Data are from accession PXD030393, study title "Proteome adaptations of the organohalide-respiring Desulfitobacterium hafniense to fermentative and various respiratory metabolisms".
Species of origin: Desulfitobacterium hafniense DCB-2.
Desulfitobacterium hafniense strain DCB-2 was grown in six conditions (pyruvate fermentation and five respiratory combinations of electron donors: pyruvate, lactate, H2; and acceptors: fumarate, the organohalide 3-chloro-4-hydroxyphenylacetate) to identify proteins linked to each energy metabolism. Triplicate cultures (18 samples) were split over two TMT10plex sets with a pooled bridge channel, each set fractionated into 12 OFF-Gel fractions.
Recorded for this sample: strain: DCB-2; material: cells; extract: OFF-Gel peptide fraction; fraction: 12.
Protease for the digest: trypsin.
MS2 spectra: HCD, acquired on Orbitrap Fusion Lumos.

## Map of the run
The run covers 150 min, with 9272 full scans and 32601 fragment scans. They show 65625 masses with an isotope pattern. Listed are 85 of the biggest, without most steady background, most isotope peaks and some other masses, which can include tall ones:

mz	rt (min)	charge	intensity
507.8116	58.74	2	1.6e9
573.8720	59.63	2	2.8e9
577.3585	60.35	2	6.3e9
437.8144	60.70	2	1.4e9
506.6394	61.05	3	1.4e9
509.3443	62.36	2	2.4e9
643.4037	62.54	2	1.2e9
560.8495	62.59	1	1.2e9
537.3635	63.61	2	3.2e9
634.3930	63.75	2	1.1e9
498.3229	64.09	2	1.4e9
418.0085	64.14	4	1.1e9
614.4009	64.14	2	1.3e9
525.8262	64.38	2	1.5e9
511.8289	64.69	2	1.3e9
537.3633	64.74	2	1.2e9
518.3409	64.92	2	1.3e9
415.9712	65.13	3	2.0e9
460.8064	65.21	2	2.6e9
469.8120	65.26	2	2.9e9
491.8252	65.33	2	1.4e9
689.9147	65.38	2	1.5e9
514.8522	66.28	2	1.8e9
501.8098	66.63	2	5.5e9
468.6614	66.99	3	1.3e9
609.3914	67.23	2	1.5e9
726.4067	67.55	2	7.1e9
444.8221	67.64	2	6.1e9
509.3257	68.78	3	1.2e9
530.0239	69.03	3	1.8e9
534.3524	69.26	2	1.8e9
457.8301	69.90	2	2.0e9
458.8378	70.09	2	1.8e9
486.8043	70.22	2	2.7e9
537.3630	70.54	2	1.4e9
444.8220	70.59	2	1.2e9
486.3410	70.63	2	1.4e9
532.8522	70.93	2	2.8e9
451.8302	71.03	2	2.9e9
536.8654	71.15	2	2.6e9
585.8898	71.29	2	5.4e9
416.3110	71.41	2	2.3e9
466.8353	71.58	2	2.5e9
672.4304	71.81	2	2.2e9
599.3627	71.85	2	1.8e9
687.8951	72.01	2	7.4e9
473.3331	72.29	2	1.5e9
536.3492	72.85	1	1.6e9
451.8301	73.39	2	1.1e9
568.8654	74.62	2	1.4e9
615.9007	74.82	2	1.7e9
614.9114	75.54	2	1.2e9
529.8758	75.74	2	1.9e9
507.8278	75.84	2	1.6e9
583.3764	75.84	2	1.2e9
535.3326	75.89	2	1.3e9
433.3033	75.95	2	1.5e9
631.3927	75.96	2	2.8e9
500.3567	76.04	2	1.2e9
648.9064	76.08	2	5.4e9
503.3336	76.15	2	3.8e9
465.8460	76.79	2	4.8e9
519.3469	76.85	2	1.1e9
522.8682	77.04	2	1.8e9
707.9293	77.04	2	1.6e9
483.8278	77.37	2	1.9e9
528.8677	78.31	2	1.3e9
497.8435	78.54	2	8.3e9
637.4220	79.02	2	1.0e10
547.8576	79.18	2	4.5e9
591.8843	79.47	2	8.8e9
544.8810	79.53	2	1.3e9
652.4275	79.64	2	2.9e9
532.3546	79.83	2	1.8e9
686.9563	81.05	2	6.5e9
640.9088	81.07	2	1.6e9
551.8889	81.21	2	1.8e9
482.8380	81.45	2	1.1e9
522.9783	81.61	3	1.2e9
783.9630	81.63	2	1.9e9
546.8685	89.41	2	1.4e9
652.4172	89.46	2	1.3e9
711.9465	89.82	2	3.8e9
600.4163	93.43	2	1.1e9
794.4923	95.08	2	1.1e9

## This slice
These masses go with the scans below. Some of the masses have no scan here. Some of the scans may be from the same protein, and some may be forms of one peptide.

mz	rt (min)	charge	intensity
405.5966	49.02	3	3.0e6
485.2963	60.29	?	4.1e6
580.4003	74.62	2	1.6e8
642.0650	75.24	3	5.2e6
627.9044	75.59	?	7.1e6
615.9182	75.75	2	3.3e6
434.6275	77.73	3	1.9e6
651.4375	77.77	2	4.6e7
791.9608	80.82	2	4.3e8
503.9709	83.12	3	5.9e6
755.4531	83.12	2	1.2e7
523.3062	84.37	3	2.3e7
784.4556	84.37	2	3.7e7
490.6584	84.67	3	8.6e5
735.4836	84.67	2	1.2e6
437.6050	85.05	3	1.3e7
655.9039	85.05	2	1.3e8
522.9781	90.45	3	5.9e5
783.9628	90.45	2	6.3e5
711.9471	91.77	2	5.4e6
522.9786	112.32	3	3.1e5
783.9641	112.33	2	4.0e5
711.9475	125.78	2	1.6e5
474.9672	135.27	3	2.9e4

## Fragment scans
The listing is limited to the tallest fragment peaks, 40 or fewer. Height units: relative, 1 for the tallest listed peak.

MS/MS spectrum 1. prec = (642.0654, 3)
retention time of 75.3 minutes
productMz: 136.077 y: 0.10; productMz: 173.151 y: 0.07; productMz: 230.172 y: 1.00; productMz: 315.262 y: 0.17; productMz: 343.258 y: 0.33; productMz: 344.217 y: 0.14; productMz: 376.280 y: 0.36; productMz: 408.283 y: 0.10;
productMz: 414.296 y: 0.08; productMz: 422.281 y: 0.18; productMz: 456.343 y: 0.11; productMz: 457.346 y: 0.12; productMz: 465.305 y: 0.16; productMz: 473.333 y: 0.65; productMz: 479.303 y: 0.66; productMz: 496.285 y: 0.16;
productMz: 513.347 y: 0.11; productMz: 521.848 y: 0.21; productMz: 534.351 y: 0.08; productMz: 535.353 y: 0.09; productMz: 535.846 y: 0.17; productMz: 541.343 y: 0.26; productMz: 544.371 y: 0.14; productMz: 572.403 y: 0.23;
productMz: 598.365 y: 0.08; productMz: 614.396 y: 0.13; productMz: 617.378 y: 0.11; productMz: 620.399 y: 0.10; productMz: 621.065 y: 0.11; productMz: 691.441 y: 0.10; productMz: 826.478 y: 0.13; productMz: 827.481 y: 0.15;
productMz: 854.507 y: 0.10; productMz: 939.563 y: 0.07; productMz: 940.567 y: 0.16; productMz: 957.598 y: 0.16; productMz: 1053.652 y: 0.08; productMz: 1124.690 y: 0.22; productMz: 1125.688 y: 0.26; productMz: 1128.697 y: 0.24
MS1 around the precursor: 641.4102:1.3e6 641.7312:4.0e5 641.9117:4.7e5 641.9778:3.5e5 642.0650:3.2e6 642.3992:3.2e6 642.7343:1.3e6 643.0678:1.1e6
Peak assignments: Imm-Y 136.08; intact tag 230.17; y1 376.28; b4++ 422.28; y2 473.33; b5++ 479.30; b6++ 535.85; y3 544.37; b7++ 617.38; y4 691.44; y5 854.51; b5-NH3 940.57; b5 957.60; b6-NH3 1053.65
Top hit: [TMT6plex]-K[TMT6plex]GAQNIYFAPK[TMT6plex]
Conf.: very strong

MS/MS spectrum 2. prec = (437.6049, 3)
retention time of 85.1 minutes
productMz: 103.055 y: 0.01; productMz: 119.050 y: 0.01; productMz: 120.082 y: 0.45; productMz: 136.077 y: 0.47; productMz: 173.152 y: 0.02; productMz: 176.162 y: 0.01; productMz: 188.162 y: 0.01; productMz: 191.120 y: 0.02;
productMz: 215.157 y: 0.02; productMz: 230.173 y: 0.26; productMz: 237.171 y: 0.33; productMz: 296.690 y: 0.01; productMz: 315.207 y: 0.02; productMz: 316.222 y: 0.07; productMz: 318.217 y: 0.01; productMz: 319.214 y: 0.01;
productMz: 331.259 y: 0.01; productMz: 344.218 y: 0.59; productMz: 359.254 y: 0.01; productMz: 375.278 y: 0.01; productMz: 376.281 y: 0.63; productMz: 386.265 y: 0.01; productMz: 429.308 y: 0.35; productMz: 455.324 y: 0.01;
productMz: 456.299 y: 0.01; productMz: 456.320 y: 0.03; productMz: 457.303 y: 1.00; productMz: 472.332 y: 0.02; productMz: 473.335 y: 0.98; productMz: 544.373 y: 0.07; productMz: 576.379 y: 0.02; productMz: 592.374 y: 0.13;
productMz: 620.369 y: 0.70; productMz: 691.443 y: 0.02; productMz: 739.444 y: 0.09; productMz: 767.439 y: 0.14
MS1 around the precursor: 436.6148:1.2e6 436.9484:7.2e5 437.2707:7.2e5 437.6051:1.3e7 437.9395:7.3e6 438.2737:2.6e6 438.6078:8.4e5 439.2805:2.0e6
Relative to scan 1, the neutral mass is about 613.38 Da lighter. Recurring here: that scan's y1, y2, y3 and y4. Shifted by that mass: that scan's b5 to 344.22 (b1 here).
Peak assignments: Imm-F 120.08; Imm-Y 136.08; intact tag 230.17; y2++ 237.17; a1 316.22; b1 344.22; y1-NH3 359.25; y1 376.28; a2 429.31; y2-H2O 455.32; b2 457.30; y2 473.34; y3 544.37; a3 592.37; b3 620.37; y4 691.44; a4 739.44; b4 767.44
Top hit: [TMT6plex]-NIYFAPK[TMT6plex]
Conf.: very strong

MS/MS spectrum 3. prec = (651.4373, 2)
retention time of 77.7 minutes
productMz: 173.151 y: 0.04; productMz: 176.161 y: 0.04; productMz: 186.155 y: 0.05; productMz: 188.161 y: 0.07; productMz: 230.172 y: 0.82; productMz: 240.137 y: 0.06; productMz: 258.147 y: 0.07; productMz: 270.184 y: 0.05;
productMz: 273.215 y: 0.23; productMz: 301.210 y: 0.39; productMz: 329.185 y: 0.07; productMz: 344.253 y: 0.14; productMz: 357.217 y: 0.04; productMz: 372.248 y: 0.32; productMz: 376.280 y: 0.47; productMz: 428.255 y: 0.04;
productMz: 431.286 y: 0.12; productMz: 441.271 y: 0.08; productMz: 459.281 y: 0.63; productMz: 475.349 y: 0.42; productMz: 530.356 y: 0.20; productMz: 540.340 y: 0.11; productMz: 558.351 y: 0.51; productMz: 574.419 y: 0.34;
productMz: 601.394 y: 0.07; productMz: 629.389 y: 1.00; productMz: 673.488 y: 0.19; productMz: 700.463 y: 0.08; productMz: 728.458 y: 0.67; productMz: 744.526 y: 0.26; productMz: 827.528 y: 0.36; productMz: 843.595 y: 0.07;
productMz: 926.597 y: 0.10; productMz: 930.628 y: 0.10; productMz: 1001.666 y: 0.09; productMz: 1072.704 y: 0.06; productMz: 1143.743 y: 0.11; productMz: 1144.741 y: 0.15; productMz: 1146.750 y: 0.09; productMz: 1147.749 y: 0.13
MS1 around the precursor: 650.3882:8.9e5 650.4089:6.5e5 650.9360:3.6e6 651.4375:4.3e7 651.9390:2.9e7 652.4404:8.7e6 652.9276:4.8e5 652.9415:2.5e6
Peak assignments: intact tag 230.17; int. ASV-H2O 240.14; int. ASV 258.15; int. VAV 270.18; a1 273.22; b1 301.21; int. ASVA 329.19; a2 344.25; int. SVAV 357.22; b2 372.25; y1 376.28; a3 431.29; b3-H2O 441.27; b3 459.28; y2 475.35; a4 530.36; b4-H2O 540.34; b4 558.35; y3 574.42; a5 601.39; b5 629.39; y4 673.49; a6 700.46; b6 728.46; y5 744.53; b7 827.53; y6 843.60; b8 926.60; y7 930.63; y8 1001.67
Top hit: [TMT6plex]-AASVAVVVK[TMT6plex]
Conf.: very strong

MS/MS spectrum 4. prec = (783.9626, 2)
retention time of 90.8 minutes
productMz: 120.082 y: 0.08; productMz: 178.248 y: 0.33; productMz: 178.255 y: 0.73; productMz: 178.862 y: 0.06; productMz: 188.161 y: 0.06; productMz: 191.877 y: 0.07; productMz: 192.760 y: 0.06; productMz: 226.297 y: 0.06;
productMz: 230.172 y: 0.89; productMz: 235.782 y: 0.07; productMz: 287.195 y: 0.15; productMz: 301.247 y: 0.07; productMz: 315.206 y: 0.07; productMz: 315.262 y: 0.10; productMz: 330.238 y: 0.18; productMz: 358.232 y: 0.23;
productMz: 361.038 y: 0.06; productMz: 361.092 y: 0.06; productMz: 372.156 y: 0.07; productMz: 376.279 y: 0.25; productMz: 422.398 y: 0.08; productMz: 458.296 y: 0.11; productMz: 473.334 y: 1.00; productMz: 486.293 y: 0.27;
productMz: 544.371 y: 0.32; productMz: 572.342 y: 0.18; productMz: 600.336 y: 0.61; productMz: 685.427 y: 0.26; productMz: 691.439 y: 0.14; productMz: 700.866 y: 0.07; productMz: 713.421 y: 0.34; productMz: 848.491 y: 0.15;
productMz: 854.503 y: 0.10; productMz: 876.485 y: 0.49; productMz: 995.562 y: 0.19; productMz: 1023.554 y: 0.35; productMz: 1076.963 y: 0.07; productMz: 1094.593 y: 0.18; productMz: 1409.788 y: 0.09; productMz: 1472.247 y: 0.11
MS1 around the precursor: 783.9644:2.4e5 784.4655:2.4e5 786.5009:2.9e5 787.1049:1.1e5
Relative to scan 2, the neutral mass is about 256.12 Da heavier. The peaks in common include that scan's y1, y2, y3 and y4. Shifted by that mass: that scan's b1 to 600.34 (b4 here), b2 to 713.42 (b5 here), b3 to 876.49 (b6 here), b4 to 1023.55 (b7 here).
Peak assignments: Imm-F 120.08; intact tag 230.17; b1 287.20; a2 330.24; b2 358.23; y1 376.28; a3 458.30; y2 473.33; b3 486.29; y3 544.37; a4 572.34; b4 600.34; a5 685.43; y4 691.44; b5 713.42; a6 848.49; y5 854.50; b6 876.49; a7 995.56; b7 1023.55; b8 1094.59
Top hit: [TMT6plex]-GAQNIYFAPK[TMT6plex]
Conf.: very strong

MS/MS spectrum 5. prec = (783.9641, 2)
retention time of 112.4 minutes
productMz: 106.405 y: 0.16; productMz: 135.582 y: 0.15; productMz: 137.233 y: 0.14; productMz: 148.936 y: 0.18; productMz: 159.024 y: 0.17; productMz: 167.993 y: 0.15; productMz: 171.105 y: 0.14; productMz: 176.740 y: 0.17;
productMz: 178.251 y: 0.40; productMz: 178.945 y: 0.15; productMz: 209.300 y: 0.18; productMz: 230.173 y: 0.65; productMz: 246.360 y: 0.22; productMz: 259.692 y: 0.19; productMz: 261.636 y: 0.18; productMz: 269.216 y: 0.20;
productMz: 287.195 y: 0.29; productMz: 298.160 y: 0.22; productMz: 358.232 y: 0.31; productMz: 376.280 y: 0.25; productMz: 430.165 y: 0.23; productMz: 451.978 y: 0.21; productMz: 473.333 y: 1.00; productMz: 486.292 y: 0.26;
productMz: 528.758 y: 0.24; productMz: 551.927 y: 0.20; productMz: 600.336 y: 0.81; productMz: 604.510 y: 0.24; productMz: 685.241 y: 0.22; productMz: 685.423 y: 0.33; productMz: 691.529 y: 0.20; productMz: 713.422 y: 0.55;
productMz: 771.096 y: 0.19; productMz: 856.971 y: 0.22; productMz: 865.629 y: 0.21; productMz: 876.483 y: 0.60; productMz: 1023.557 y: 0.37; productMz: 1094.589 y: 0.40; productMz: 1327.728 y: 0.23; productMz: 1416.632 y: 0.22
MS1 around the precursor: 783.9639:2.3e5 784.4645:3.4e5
The same precursor as scan 4, but 22 min later. The peaks in common include scan 4's b3, b4, b5, b6, b7, b8, y1 and y2.
Peak assignments: intact tag 230.17; b1 287.20; b2 358.23; y1 376.28; y2 473.33; b3 486.29; b4 600.34; a5 685.42; b5 713.42; b6 876.48; b7 1023.56; b8 1094.59
Top hit: [TMT6plex]-GAQNIYFAPK[TMT6plex]
Conf.: very strong

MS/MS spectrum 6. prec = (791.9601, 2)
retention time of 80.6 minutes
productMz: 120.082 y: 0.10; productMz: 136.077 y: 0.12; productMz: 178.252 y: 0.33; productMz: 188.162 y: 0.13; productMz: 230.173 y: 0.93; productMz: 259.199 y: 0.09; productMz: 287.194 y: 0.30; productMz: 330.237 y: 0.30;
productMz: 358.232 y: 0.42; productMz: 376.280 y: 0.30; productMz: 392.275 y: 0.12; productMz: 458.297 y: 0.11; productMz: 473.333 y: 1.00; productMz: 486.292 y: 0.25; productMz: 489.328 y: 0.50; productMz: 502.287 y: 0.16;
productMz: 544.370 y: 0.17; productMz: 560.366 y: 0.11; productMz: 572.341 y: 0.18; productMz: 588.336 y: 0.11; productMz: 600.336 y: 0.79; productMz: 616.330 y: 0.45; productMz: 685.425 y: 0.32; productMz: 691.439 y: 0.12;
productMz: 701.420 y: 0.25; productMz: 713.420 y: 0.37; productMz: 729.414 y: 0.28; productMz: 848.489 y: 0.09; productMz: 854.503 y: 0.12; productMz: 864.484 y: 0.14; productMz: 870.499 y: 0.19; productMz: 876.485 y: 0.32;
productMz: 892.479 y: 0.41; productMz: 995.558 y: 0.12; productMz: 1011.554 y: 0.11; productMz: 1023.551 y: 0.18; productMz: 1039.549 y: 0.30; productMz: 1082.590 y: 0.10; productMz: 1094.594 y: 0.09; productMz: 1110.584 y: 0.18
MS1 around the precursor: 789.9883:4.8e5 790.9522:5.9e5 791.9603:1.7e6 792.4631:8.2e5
Peak assignments: none made
Top hit: no confident match

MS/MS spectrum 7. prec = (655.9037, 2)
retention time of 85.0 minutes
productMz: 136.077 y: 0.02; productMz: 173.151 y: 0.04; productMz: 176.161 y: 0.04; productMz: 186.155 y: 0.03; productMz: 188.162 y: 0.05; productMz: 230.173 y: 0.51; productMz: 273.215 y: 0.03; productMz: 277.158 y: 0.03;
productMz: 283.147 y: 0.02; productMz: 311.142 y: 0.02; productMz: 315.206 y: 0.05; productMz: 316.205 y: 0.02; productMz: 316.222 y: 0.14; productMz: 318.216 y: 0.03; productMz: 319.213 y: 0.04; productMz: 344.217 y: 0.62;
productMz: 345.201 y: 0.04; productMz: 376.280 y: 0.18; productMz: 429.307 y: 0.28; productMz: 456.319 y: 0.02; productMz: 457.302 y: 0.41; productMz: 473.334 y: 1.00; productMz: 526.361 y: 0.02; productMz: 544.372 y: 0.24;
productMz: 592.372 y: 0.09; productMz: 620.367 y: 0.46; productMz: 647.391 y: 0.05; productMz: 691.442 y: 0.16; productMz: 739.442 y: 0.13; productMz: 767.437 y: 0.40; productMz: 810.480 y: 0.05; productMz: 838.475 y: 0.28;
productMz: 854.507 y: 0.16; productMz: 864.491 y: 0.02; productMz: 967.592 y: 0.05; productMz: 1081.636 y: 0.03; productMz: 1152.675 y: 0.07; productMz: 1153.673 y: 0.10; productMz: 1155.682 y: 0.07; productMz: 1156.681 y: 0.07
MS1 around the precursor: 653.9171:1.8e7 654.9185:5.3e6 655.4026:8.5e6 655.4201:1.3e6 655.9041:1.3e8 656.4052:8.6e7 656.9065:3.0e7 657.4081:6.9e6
Same neutral mass as scan 2, in a different charge state and at about the same time. The peaks in common include scan 2's b1, b2, b3, b4, y1, y2, y3 and y4.
Peak assignments: Imm-Y 136.08; intact tag 230.17; int. IY 277.16; int. YF-CO 283.15; int. YF 311.14; a1 316.22; b1 344.22; y1 376.28; a2 429.31; b2 457.30; y2 473.33; y3-H2O 526.36; y3 544.37; a3 592.37; b3 620.37; prec-NH3++ 647.39; y4 691.44; a4 739.44; b4 767.44; a5 810.48; b5 838.48; y5 854.51; y6 967.59
Top hit: [TMT6plex]-NIYFAPK[TMT6plex]
Conf.: very strong

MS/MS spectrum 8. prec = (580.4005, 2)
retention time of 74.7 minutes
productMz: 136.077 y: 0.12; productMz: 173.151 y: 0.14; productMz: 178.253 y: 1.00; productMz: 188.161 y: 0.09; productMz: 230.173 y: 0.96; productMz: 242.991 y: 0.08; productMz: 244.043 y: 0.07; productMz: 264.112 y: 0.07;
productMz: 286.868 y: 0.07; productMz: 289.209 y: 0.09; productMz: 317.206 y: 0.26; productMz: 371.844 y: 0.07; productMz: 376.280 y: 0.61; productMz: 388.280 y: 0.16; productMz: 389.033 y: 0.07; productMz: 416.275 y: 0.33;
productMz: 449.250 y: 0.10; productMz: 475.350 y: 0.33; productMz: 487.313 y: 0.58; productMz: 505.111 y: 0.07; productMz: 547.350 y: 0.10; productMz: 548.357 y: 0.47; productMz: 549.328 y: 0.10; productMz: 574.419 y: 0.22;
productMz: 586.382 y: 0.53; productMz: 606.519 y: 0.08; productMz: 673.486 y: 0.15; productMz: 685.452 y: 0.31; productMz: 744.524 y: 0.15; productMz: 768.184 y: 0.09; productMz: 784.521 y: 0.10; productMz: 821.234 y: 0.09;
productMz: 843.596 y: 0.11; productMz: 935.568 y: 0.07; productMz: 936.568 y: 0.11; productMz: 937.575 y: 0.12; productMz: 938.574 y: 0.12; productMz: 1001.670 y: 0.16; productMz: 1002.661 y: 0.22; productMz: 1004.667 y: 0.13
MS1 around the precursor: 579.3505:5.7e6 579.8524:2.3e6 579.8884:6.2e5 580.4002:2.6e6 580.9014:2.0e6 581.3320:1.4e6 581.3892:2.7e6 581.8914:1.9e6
Compared with scan 3, the neutral mass is about 142.07 Da lighter. The peaks in common include that scan's y1, y2, y3, y4, y5 and y6. Shifted by that mass: that scan's b3 to 317.21 (b1 here), b4 to 416.28 (b2 here), b5 to 487.31 (b3 here), b6 to 586.38 (b4 here), b7 to 685.45 (b5 here).
Peak assignments: intact tag 230.17; a1 289.21; b1 317.21; y1 376.28; a2 388.28; b2 416.28; y2 475.35; b3 487.31; y3 574.42; b4 586.38; y4 673.49; b5 685.45; y5 744.52; b6 784.52; y6 843.60
Top hit: [TMT6plex]-SVAVVVK[TMT6plex]
Conf.: very strong

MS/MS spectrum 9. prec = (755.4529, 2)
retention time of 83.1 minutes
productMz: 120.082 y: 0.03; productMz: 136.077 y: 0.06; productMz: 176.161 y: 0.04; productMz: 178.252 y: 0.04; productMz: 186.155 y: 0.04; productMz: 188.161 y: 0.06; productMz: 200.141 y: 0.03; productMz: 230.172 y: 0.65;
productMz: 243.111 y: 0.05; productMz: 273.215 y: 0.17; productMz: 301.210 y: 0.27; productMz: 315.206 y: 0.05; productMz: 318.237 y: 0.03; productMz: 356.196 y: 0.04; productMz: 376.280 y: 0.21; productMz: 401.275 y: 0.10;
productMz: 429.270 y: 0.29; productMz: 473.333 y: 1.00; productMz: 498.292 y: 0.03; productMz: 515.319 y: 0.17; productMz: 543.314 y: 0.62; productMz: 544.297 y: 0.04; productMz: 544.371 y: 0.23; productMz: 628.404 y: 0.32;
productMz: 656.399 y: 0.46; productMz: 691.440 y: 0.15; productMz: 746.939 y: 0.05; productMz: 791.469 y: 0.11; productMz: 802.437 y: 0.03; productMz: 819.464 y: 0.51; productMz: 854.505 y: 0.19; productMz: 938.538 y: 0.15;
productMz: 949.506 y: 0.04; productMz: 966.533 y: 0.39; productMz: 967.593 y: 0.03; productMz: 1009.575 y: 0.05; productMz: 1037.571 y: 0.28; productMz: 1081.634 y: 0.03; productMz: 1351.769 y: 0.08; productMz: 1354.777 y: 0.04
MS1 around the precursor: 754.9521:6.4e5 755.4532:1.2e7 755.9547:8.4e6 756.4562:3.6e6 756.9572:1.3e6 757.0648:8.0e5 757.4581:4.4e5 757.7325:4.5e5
Compared with scan 4, the neutral mass is about 57.02 Da lighter. Shared peaks include that scan's y1, y2, y3, y4 and y5. Moved by the same mass: that scan's b2 to 301.21 (b1 here), b3 to 429.27 (b2 here), b4 to 543.31 (b3 here), b5 to 656.40 (b4 here), b6 to 819.46 (b5 here).
Peak assignments: Imm-F 120.08; Imm-Y 136.08; intact tag 230.17; int. QN 243.11; a1 273.22; b1 301.21; int. QNI 356.20; y1 376.28; a2 401.28; b2 429.27; y2 473.33; a3 515.32; b3 543.31; y3 544.37; a4 628.40; b4 656.40; y4 691.44; prec-NH3++ 746.94; a5 791.47; b5-NH3 802.44; b5 819.46; y5 854.51; a6 938.54; b6-NH3 949.51; b6 966.53; y6 967.59; a7 1009.58; b7 1037.57; y7 1081.63
Top hit: [TMT6plex]-AQNIYFAPK[TMT6plex]
Conf.: very strong

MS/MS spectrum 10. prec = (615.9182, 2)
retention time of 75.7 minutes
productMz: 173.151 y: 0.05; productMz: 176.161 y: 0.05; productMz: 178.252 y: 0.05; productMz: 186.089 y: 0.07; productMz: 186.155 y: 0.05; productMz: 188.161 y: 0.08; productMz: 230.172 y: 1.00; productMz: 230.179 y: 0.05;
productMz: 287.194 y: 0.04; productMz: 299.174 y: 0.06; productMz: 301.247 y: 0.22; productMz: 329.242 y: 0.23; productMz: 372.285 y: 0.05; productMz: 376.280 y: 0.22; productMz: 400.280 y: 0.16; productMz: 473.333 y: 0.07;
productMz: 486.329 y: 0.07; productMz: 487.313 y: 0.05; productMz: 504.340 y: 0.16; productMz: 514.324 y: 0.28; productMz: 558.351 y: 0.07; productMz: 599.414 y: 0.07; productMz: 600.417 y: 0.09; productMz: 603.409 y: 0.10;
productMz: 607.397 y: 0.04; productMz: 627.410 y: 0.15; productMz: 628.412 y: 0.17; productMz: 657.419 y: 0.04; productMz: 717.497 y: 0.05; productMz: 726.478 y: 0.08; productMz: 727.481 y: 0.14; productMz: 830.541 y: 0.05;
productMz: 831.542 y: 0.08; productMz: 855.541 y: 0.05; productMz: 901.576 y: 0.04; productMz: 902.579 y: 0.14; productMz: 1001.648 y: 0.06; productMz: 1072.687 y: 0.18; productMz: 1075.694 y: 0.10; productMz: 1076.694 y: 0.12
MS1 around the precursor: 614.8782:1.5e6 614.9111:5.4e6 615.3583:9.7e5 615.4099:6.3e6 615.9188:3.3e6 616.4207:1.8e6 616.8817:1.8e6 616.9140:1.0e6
Against scan 8, this peptide measures about 71.04 Da heavier. The peaks in common include that scan's y1. Shifted by that mass: that scan's b2 to 487.31 (b3 here), b3 to 558.35 (b4 here), b4 to 657.42 (b5 here).
Peak assignments: intact tag 230.17; y1 376.28; b3 487.31; b4 558.35; b5 657.42
Top hit: [TMT6plex]-ASVAVVVK[TMT6plex]
Conf.: moderate

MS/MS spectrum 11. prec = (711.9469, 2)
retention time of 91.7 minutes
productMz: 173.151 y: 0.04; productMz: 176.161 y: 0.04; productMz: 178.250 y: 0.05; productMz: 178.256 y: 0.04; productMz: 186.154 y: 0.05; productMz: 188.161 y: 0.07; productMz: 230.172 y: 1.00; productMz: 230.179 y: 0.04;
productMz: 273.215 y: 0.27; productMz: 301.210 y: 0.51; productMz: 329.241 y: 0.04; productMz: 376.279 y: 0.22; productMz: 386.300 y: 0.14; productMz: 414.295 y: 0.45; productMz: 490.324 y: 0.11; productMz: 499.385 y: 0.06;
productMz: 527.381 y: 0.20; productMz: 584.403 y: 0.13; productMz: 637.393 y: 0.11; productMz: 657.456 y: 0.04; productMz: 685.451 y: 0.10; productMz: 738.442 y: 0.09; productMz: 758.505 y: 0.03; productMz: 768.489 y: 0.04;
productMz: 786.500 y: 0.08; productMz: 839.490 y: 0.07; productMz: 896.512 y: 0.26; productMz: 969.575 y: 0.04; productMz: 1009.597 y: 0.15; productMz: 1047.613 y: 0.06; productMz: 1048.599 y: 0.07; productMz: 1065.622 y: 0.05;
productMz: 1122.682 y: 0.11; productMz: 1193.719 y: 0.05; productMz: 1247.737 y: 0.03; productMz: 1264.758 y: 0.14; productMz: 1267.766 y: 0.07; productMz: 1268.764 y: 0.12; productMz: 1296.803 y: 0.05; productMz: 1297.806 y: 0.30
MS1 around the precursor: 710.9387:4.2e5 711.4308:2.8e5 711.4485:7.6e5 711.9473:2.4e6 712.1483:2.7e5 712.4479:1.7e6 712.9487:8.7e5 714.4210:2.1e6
Peak assignments: intact tag 230.17; a1 273.22; b1 301.21; y1 376.28; a2 386.30; b2 414.30; y2 490.32; a3 499.39; b3 527.38; b4 584.40; y3 637.39; a5 657.46; b5 685.45; y4 738.44; a6 758.51; b6-H2O 768.49; b6 786.50; y5 839.49; y6 896.51; y7 1009.60; b8 1047.61; y8 1122.68
Top hit: [TMT6plex]-ALLGTTFNK[TMT6plex]
Conf.: very strong

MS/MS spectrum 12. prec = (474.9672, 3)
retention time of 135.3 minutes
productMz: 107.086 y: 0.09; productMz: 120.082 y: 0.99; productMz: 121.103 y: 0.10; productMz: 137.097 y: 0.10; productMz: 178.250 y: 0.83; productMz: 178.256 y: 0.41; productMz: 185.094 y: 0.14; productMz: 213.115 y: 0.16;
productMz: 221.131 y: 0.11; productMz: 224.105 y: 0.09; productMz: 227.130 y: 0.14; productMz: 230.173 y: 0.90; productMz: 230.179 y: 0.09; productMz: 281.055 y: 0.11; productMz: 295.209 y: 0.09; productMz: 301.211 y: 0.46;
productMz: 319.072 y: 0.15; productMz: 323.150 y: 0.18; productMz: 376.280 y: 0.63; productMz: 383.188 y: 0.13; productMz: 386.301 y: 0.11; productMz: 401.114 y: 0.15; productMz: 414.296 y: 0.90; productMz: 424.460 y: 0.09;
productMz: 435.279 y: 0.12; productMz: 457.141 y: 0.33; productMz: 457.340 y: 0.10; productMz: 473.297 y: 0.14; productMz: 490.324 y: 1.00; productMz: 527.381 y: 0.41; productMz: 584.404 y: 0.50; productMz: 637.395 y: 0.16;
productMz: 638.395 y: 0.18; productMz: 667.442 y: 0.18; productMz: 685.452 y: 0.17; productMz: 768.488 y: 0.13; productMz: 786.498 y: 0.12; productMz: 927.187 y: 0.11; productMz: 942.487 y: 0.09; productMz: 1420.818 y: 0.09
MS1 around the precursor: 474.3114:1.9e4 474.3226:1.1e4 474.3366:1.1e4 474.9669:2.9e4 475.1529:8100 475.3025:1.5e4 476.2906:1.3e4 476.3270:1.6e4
The same neutral mass as scan 11, at another charge, but 44 min later. Recurring here: that scan's b2, b3, b4, b5, b6, y1, y2 and y3.
Peak assignments: Imm-F 120.08; intact tag 230.17; b1 301.21; y1 376.28; a2 386.30; b2 414.30; y2-NH3 473.30; y2 490.32; b3 527.38; b4 584.40; y3 637.40; b5-H2O 667.44; b5 685.45; b6-H2O 768.49; b6 786.50
Top hit: [TMT6plex]-ALLGTTFNK[TMT6plex]
Conf.: very strong

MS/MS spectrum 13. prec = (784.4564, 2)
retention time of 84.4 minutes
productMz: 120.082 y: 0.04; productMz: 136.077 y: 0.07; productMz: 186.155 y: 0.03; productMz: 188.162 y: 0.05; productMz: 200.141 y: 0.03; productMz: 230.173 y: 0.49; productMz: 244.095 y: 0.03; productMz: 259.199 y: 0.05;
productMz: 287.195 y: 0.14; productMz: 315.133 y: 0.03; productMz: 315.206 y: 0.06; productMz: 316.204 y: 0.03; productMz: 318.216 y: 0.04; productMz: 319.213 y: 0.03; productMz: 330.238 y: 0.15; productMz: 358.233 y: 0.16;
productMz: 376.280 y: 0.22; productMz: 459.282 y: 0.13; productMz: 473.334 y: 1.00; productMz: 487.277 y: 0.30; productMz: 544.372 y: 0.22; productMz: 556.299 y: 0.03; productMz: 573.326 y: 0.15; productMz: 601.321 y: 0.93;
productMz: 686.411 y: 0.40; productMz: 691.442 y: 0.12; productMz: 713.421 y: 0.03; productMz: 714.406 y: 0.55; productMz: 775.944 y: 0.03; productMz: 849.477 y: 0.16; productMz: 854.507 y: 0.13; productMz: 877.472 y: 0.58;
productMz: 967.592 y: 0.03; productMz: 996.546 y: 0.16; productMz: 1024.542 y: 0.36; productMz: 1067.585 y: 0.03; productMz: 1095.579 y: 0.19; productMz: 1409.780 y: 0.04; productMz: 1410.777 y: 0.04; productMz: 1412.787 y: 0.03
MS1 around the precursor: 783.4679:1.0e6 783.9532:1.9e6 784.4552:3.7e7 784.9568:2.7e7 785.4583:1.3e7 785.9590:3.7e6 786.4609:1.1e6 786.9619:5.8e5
Relative to scan 5, this peptide measures about 0.98 Da heavier. Recurring here: that scan's b1, b2, y1 and y2. Shifted by that mass: scan 5's b3 to 487.28, b4 to 601.32, b5 to 714.41, b6 to 877.47, b7 to 1024.54.
Peak assignments: Imm-F 120.08; Imm-Y 136.08; intact tag 230.17; int. Q[Deamidated]N 244.10; a1 259.20; b1 287.20; int. AQ[Deamidated]N 315.13; a2 330.24; b2 358.23; y1 376.28; a3 459.28; y2 473.33; b3 487.28; y3 544.37; a4 573.33; b4 601.32; a5 686.41; y4 691.44; b5 714.41; prec-NH3++ 775.94; a6 849.48; y5 854.51; b6 877.47; y6 967.59; a7 996.55; b7 1024.54; a8 1067.59; b8 1095.58
Top hit: [TMT6plex]-GAQ[Deamidated]NIYFAPK[TMT6plex]
Conf.: very strong

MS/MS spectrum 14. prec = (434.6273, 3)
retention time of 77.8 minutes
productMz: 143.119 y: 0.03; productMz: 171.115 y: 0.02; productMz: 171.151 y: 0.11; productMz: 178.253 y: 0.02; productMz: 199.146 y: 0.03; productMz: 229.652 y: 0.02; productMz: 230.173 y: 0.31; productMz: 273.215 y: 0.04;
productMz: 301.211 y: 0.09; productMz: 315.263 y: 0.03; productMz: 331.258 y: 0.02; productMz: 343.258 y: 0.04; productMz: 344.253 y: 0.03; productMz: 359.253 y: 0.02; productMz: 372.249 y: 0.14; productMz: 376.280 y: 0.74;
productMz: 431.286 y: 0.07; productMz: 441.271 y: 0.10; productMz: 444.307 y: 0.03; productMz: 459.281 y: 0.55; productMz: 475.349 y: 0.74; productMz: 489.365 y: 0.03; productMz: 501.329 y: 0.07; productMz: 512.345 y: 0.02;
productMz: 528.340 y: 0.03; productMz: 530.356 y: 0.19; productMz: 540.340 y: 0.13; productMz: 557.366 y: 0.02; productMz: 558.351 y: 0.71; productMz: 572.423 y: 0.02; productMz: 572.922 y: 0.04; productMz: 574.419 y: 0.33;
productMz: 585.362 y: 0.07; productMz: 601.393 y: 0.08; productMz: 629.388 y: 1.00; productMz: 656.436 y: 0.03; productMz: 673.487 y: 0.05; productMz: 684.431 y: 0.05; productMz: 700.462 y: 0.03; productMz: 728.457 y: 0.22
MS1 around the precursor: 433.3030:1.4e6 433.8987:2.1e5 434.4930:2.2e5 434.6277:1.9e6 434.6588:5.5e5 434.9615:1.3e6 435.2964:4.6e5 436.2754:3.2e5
The same neutral mass as scan 3, in a different charge state and at about the same time. Recurring here: that scan's b3, b4, b5, b6, y1, y2, y3 and y4.
Peak assignments: int. VA-CO 143.12; int. VA 171.12; int. VV-CO 171.15; int. VV 199.15; intact tag 230.17; a1 273.22; b1 301.21; a2 344.25; y1-NH3 359.25; b2 372.25; y1 376.28; a3 431.29; b3-H2O 441.27; b3 459.28; y2 475.35; a4 530.36; b4-H2O 540.34; b4 558.35; y3 574.42; a5 601.39; b5 629.39; y4 673.49; a6 700.46; b6 728.46
Top hit: [TMT6plex]-AASVAVVVK[TMT6plex]
Conf.: very strong

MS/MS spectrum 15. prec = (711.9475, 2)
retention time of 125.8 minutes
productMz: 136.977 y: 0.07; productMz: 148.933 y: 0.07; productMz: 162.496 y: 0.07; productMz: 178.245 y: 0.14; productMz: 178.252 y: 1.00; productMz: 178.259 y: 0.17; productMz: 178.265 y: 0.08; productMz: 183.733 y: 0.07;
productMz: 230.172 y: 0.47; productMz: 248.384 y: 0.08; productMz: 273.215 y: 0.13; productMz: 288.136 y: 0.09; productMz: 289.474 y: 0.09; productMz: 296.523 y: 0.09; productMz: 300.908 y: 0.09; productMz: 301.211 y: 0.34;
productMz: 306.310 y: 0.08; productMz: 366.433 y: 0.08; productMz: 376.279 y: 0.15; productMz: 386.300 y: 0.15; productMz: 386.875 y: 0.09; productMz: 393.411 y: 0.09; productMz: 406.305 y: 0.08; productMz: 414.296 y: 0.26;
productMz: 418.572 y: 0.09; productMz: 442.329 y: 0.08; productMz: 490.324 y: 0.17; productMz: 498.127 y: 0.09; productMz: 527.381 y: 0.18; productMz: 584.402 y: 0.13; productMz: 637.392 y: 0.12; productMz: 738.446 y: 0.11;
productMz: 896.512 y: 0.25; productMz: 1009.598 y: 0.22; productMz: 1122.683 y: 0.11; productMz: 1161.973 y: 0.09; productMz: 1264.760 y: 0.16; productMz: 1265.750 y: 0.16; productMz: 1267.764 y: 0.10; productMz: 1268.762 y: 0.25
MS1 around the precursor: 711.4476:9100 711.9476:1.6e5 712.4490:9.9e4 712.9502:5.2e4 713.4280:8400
Same neutral mass as scan 12, in a different charge state, but 9 min earlier. Recurring here: scan 12's b1, b2, b3, b4, y1, y2 and y3.
Peak assignments: intact tag 230.17; a1 273.22; b1 301.21; y1 376.28; a2 386.30; b2 414.30; y2 490.32; b3 527.38; b4 584.40; y3 637.39; y4 738.45; y6 896.51; y7 1009.60; y8 1122.68
Top hit: [TMT6plex]-ALLGTTFNK[TMT6plex]
Conf.: very strong

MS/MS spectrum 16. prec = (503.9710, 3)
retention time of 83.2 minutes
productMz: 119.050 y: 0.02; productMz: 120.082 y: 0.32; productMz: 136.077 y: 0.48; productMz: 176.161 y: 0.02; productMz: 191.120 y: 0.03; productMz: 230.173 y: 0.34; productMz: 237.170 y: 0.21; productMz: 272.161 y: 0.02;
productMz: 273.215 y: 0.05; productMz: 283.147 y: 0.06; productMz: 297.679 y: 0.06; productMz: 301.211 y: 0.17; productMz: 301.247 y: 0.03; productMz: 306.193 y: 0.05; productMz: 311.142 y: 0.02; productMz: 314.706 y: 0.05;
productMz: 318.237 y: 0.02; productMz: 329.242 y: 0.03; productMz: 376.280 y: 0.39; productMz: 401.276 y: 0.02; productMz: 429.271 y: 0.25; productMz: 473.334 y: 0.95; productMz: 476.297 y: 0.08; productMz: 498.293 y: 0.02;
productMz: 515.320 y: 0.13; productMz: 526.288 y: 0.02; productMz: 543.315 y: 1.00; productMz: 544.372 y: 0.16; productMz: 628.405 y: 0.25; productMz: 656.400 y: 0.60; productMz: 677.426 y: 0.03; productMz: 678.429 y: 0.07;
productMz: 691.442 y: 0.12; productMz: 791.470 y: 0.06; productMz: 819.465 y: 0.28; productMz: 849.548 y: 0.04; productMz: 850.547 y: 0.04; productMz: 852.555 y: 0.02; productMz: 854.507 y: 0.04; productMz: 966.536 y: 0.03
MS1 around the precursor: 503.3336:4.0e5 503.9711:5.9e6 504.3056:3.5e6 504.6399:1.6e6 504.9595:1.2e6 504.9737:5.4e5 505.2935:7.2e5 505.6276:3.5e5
Same neutral mass as scan 9, in a different charge state and at about the same time. Shared peaks include that scan's b4, b5, b6, y1, y2, y3, y4 and y5.
Peak assignments: Imm-F 120.08; Imm-Y 136.08; intact tag 230.17; y2++ 237.17; a1 273.22; int. YF-CO 283.15; b1 301.21; int. YF 311.14; y1 376.28; a2 401.28; b2 429.27; y2 473.33; prec-NH3+++ 498.29; a3 515.32; b3-NH3 526.29; b3 543.32; y3 544.37; a4 628.41; b4 656.40; y4 691.44; a5 791.47; b5 819.47; y5 854.51; b6 966.54
Top hit: [TMT6plex]-AQNIYFAPK[TMT6plex]
Conf.: very strong

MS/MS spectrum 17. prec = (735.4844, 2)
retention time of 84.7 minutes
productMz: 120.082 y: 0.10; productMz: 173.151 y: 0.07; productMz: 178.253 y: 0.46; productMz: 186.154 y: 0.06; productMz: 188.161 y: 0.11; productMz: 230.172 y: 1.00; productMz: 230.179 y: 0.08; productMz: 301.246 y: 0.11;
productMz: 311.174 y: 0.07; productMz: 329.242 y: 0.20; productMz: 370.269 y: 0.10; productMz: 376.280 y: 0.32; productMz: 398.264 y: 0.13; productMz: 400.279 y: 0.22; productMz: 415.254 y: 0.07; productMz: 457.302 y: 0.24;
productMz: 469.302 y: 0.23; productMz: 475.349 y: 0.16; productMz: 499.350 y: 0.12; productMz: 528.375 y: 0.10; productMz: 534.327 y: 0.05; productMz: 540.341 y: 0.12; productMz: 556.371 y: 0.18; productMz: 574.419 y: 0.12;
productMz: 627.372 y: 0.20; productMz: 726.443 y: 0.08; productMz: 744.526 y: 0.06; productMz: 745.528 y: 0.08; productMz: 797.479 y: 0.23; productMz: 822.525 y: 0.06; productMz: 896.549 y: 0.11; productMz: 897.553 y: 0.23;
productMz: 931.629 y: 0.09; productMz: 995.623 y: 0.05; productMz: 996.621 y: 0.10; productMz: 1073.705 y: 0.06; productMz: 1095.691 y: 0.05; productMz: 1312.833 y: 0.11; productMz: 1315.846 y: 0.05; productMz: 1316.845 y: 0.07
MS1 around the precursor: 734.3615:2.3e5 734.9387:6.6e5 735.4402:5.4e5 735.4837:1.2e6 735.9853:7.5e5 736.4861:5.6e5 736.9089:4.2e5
Against scan 14, the neutral mass is about 168.09 Da heavier. Shared peaks include scan 14's y1, y2 and y3. Shifted by that mass: that scan's b1 to 469.30 (b3 here), b2 to 540.34 (b4 here), b3 to 627.37 (b5 here), b4 to 726.44 (b6 here), b5 to 797.48 (b7 here).
Peak assignments: intact tag 230.17; a2 370.27; y1 376.28; b2 398.26; y7-NH3++ 457.30; b3 469.30; y2 475.35; b4 540.34; y3 574.42; b5 627.37; b6 726.44; y5 744.53; b7 797.48; b8 896.55; b9 995.62
Top hit: [TMT6plex]-PAAASVAVVVK[TMT6plex]
Conf.: very strong

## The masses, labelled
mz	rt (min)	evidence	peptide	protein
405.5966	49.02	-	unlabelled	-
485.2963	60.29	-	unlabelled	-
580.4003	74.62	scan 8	[TMT6plex]-SVAVVVK[TMT6plex]	Putative cell wall binding repeat 2-containing protein (B8FWI6)
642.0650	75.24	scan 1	[TMT6plex]-K[TMT6plex]GAQNIYFAPK[TMT6plex]	Putative cell wall binding repeat 2-containing protein (B8FWI6)
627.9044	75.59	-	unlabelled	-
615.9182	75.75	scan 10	[TMT6plex]-ASVAVVVK[TMT6plex] (uncertain)	Putative cell wall binding repeat 2-containing protein (B8FWI6), if the peptide is right
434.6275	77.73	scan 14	[TMT6plex]-AASVAVVVK[TMT6plex]	Putative cell wall binding repeat 2-containing protein (B8FWI6)
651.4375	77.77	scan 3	[TMT6plex]-AASVAVVVK[TMT6plex]	Putative cell wall binding repeat 2-containing protein (B8FWI6)
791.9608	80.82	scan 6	unlabelled	-
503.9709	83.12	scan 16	[TMT6plex]-AQNIYFAPK[TMT6plex]	Putative cell wall binding repeat 2-containing protein (B8FWI6)
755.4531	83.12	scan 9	[TMT6plex]-AQNIYFAPK[TMT6plex]	Putative cell wall binding repeat 2-containing protein (B8FWI6)
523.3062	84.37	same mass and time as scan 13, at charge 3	[TMT6plex]-GAQ[Deamidated]NIYFAPK[TMT6plex]	Putative cell wall binding repeat 2-containing protein (B8FWI6)
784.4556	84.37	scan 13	[TMT6plex]-GAQ[Deamidated]NIYFAPK[TMT6plex]	Putative cell wall binding repeat 2-containing protein (B8FWI6)
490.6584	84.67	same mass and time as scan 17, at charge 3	[TMT6plex]-PAAASVAVVVK[TMT6plex]	Putative cell wall binding repeat 2-containing protein (B8FWI6)
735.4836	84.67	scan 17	[TMT6plex]-PAAASVAVVVK[TMT6plex]	Putative cell wall binding repeat 2-containing protein (B8FWI6)
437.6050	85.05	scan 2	[TMT6plex]-NIYFAPK[TMT6plex]	Putative cell wall binding repeat 2-containing protein (B8FWI6)
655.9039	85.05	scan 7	[TMT6plex]-NIYFAPK[TMT6plex]	Putative cell wall binding repeat 2-containing protein (B8FWI6)
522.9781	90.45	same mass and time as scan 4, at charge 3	[TMT6plex]-GAQNIYFAPK[TMT6plex]	Putative cell wall binding repeat 2-containing protein (B8FWI6)
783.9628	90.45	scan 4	[TMT6plex]-GAQNIYFAPK[TMT6plex]	Putative cell wall binding repeat 2-containing protein (B8FWI6)
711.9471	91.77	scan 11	[TMT6plex]-ALLGTTFNK[TMT6plex]	Putative cell wall binding repeat 2-containing protein (B8FWI6)
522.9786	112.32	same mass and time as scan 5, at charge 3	[TMT6plex]-GAQNIYFAPK[TMT6plex]	Putative cell wall binding repeat 2-containing protein (B8FWI6)
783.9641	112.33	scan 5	[TMT6plex]-GAQNIYFAPK[TMT6plex]	Putative cell wall binding repeat 2-containing protein (B8FWI6)
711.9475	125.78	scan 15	[TMT6plex]-ALLGTTFNK[TMT6plex]	Putative cell wall binding repeat 2-containing protein (B8FWI6)
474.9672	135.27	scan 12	[TMT6plex]-ALLGTTFNK[TMT6plex]	Putative cell wall binding repeat 2-containing protein (B8FWI6)

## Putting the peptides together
- Scans 1, 2, 3, 4, 5, 7, 8, 9, 11, 12, 13, 14, 15, 16 and 17: 8 peptides of Putative cell wall binding repeat 2-containing protein (Dhaf_4483, B8FWI6). These scans cover residues 1009-1019, 1046-1054 and 1062-1072 of its 1135 residues. Scan 10 may belong here too.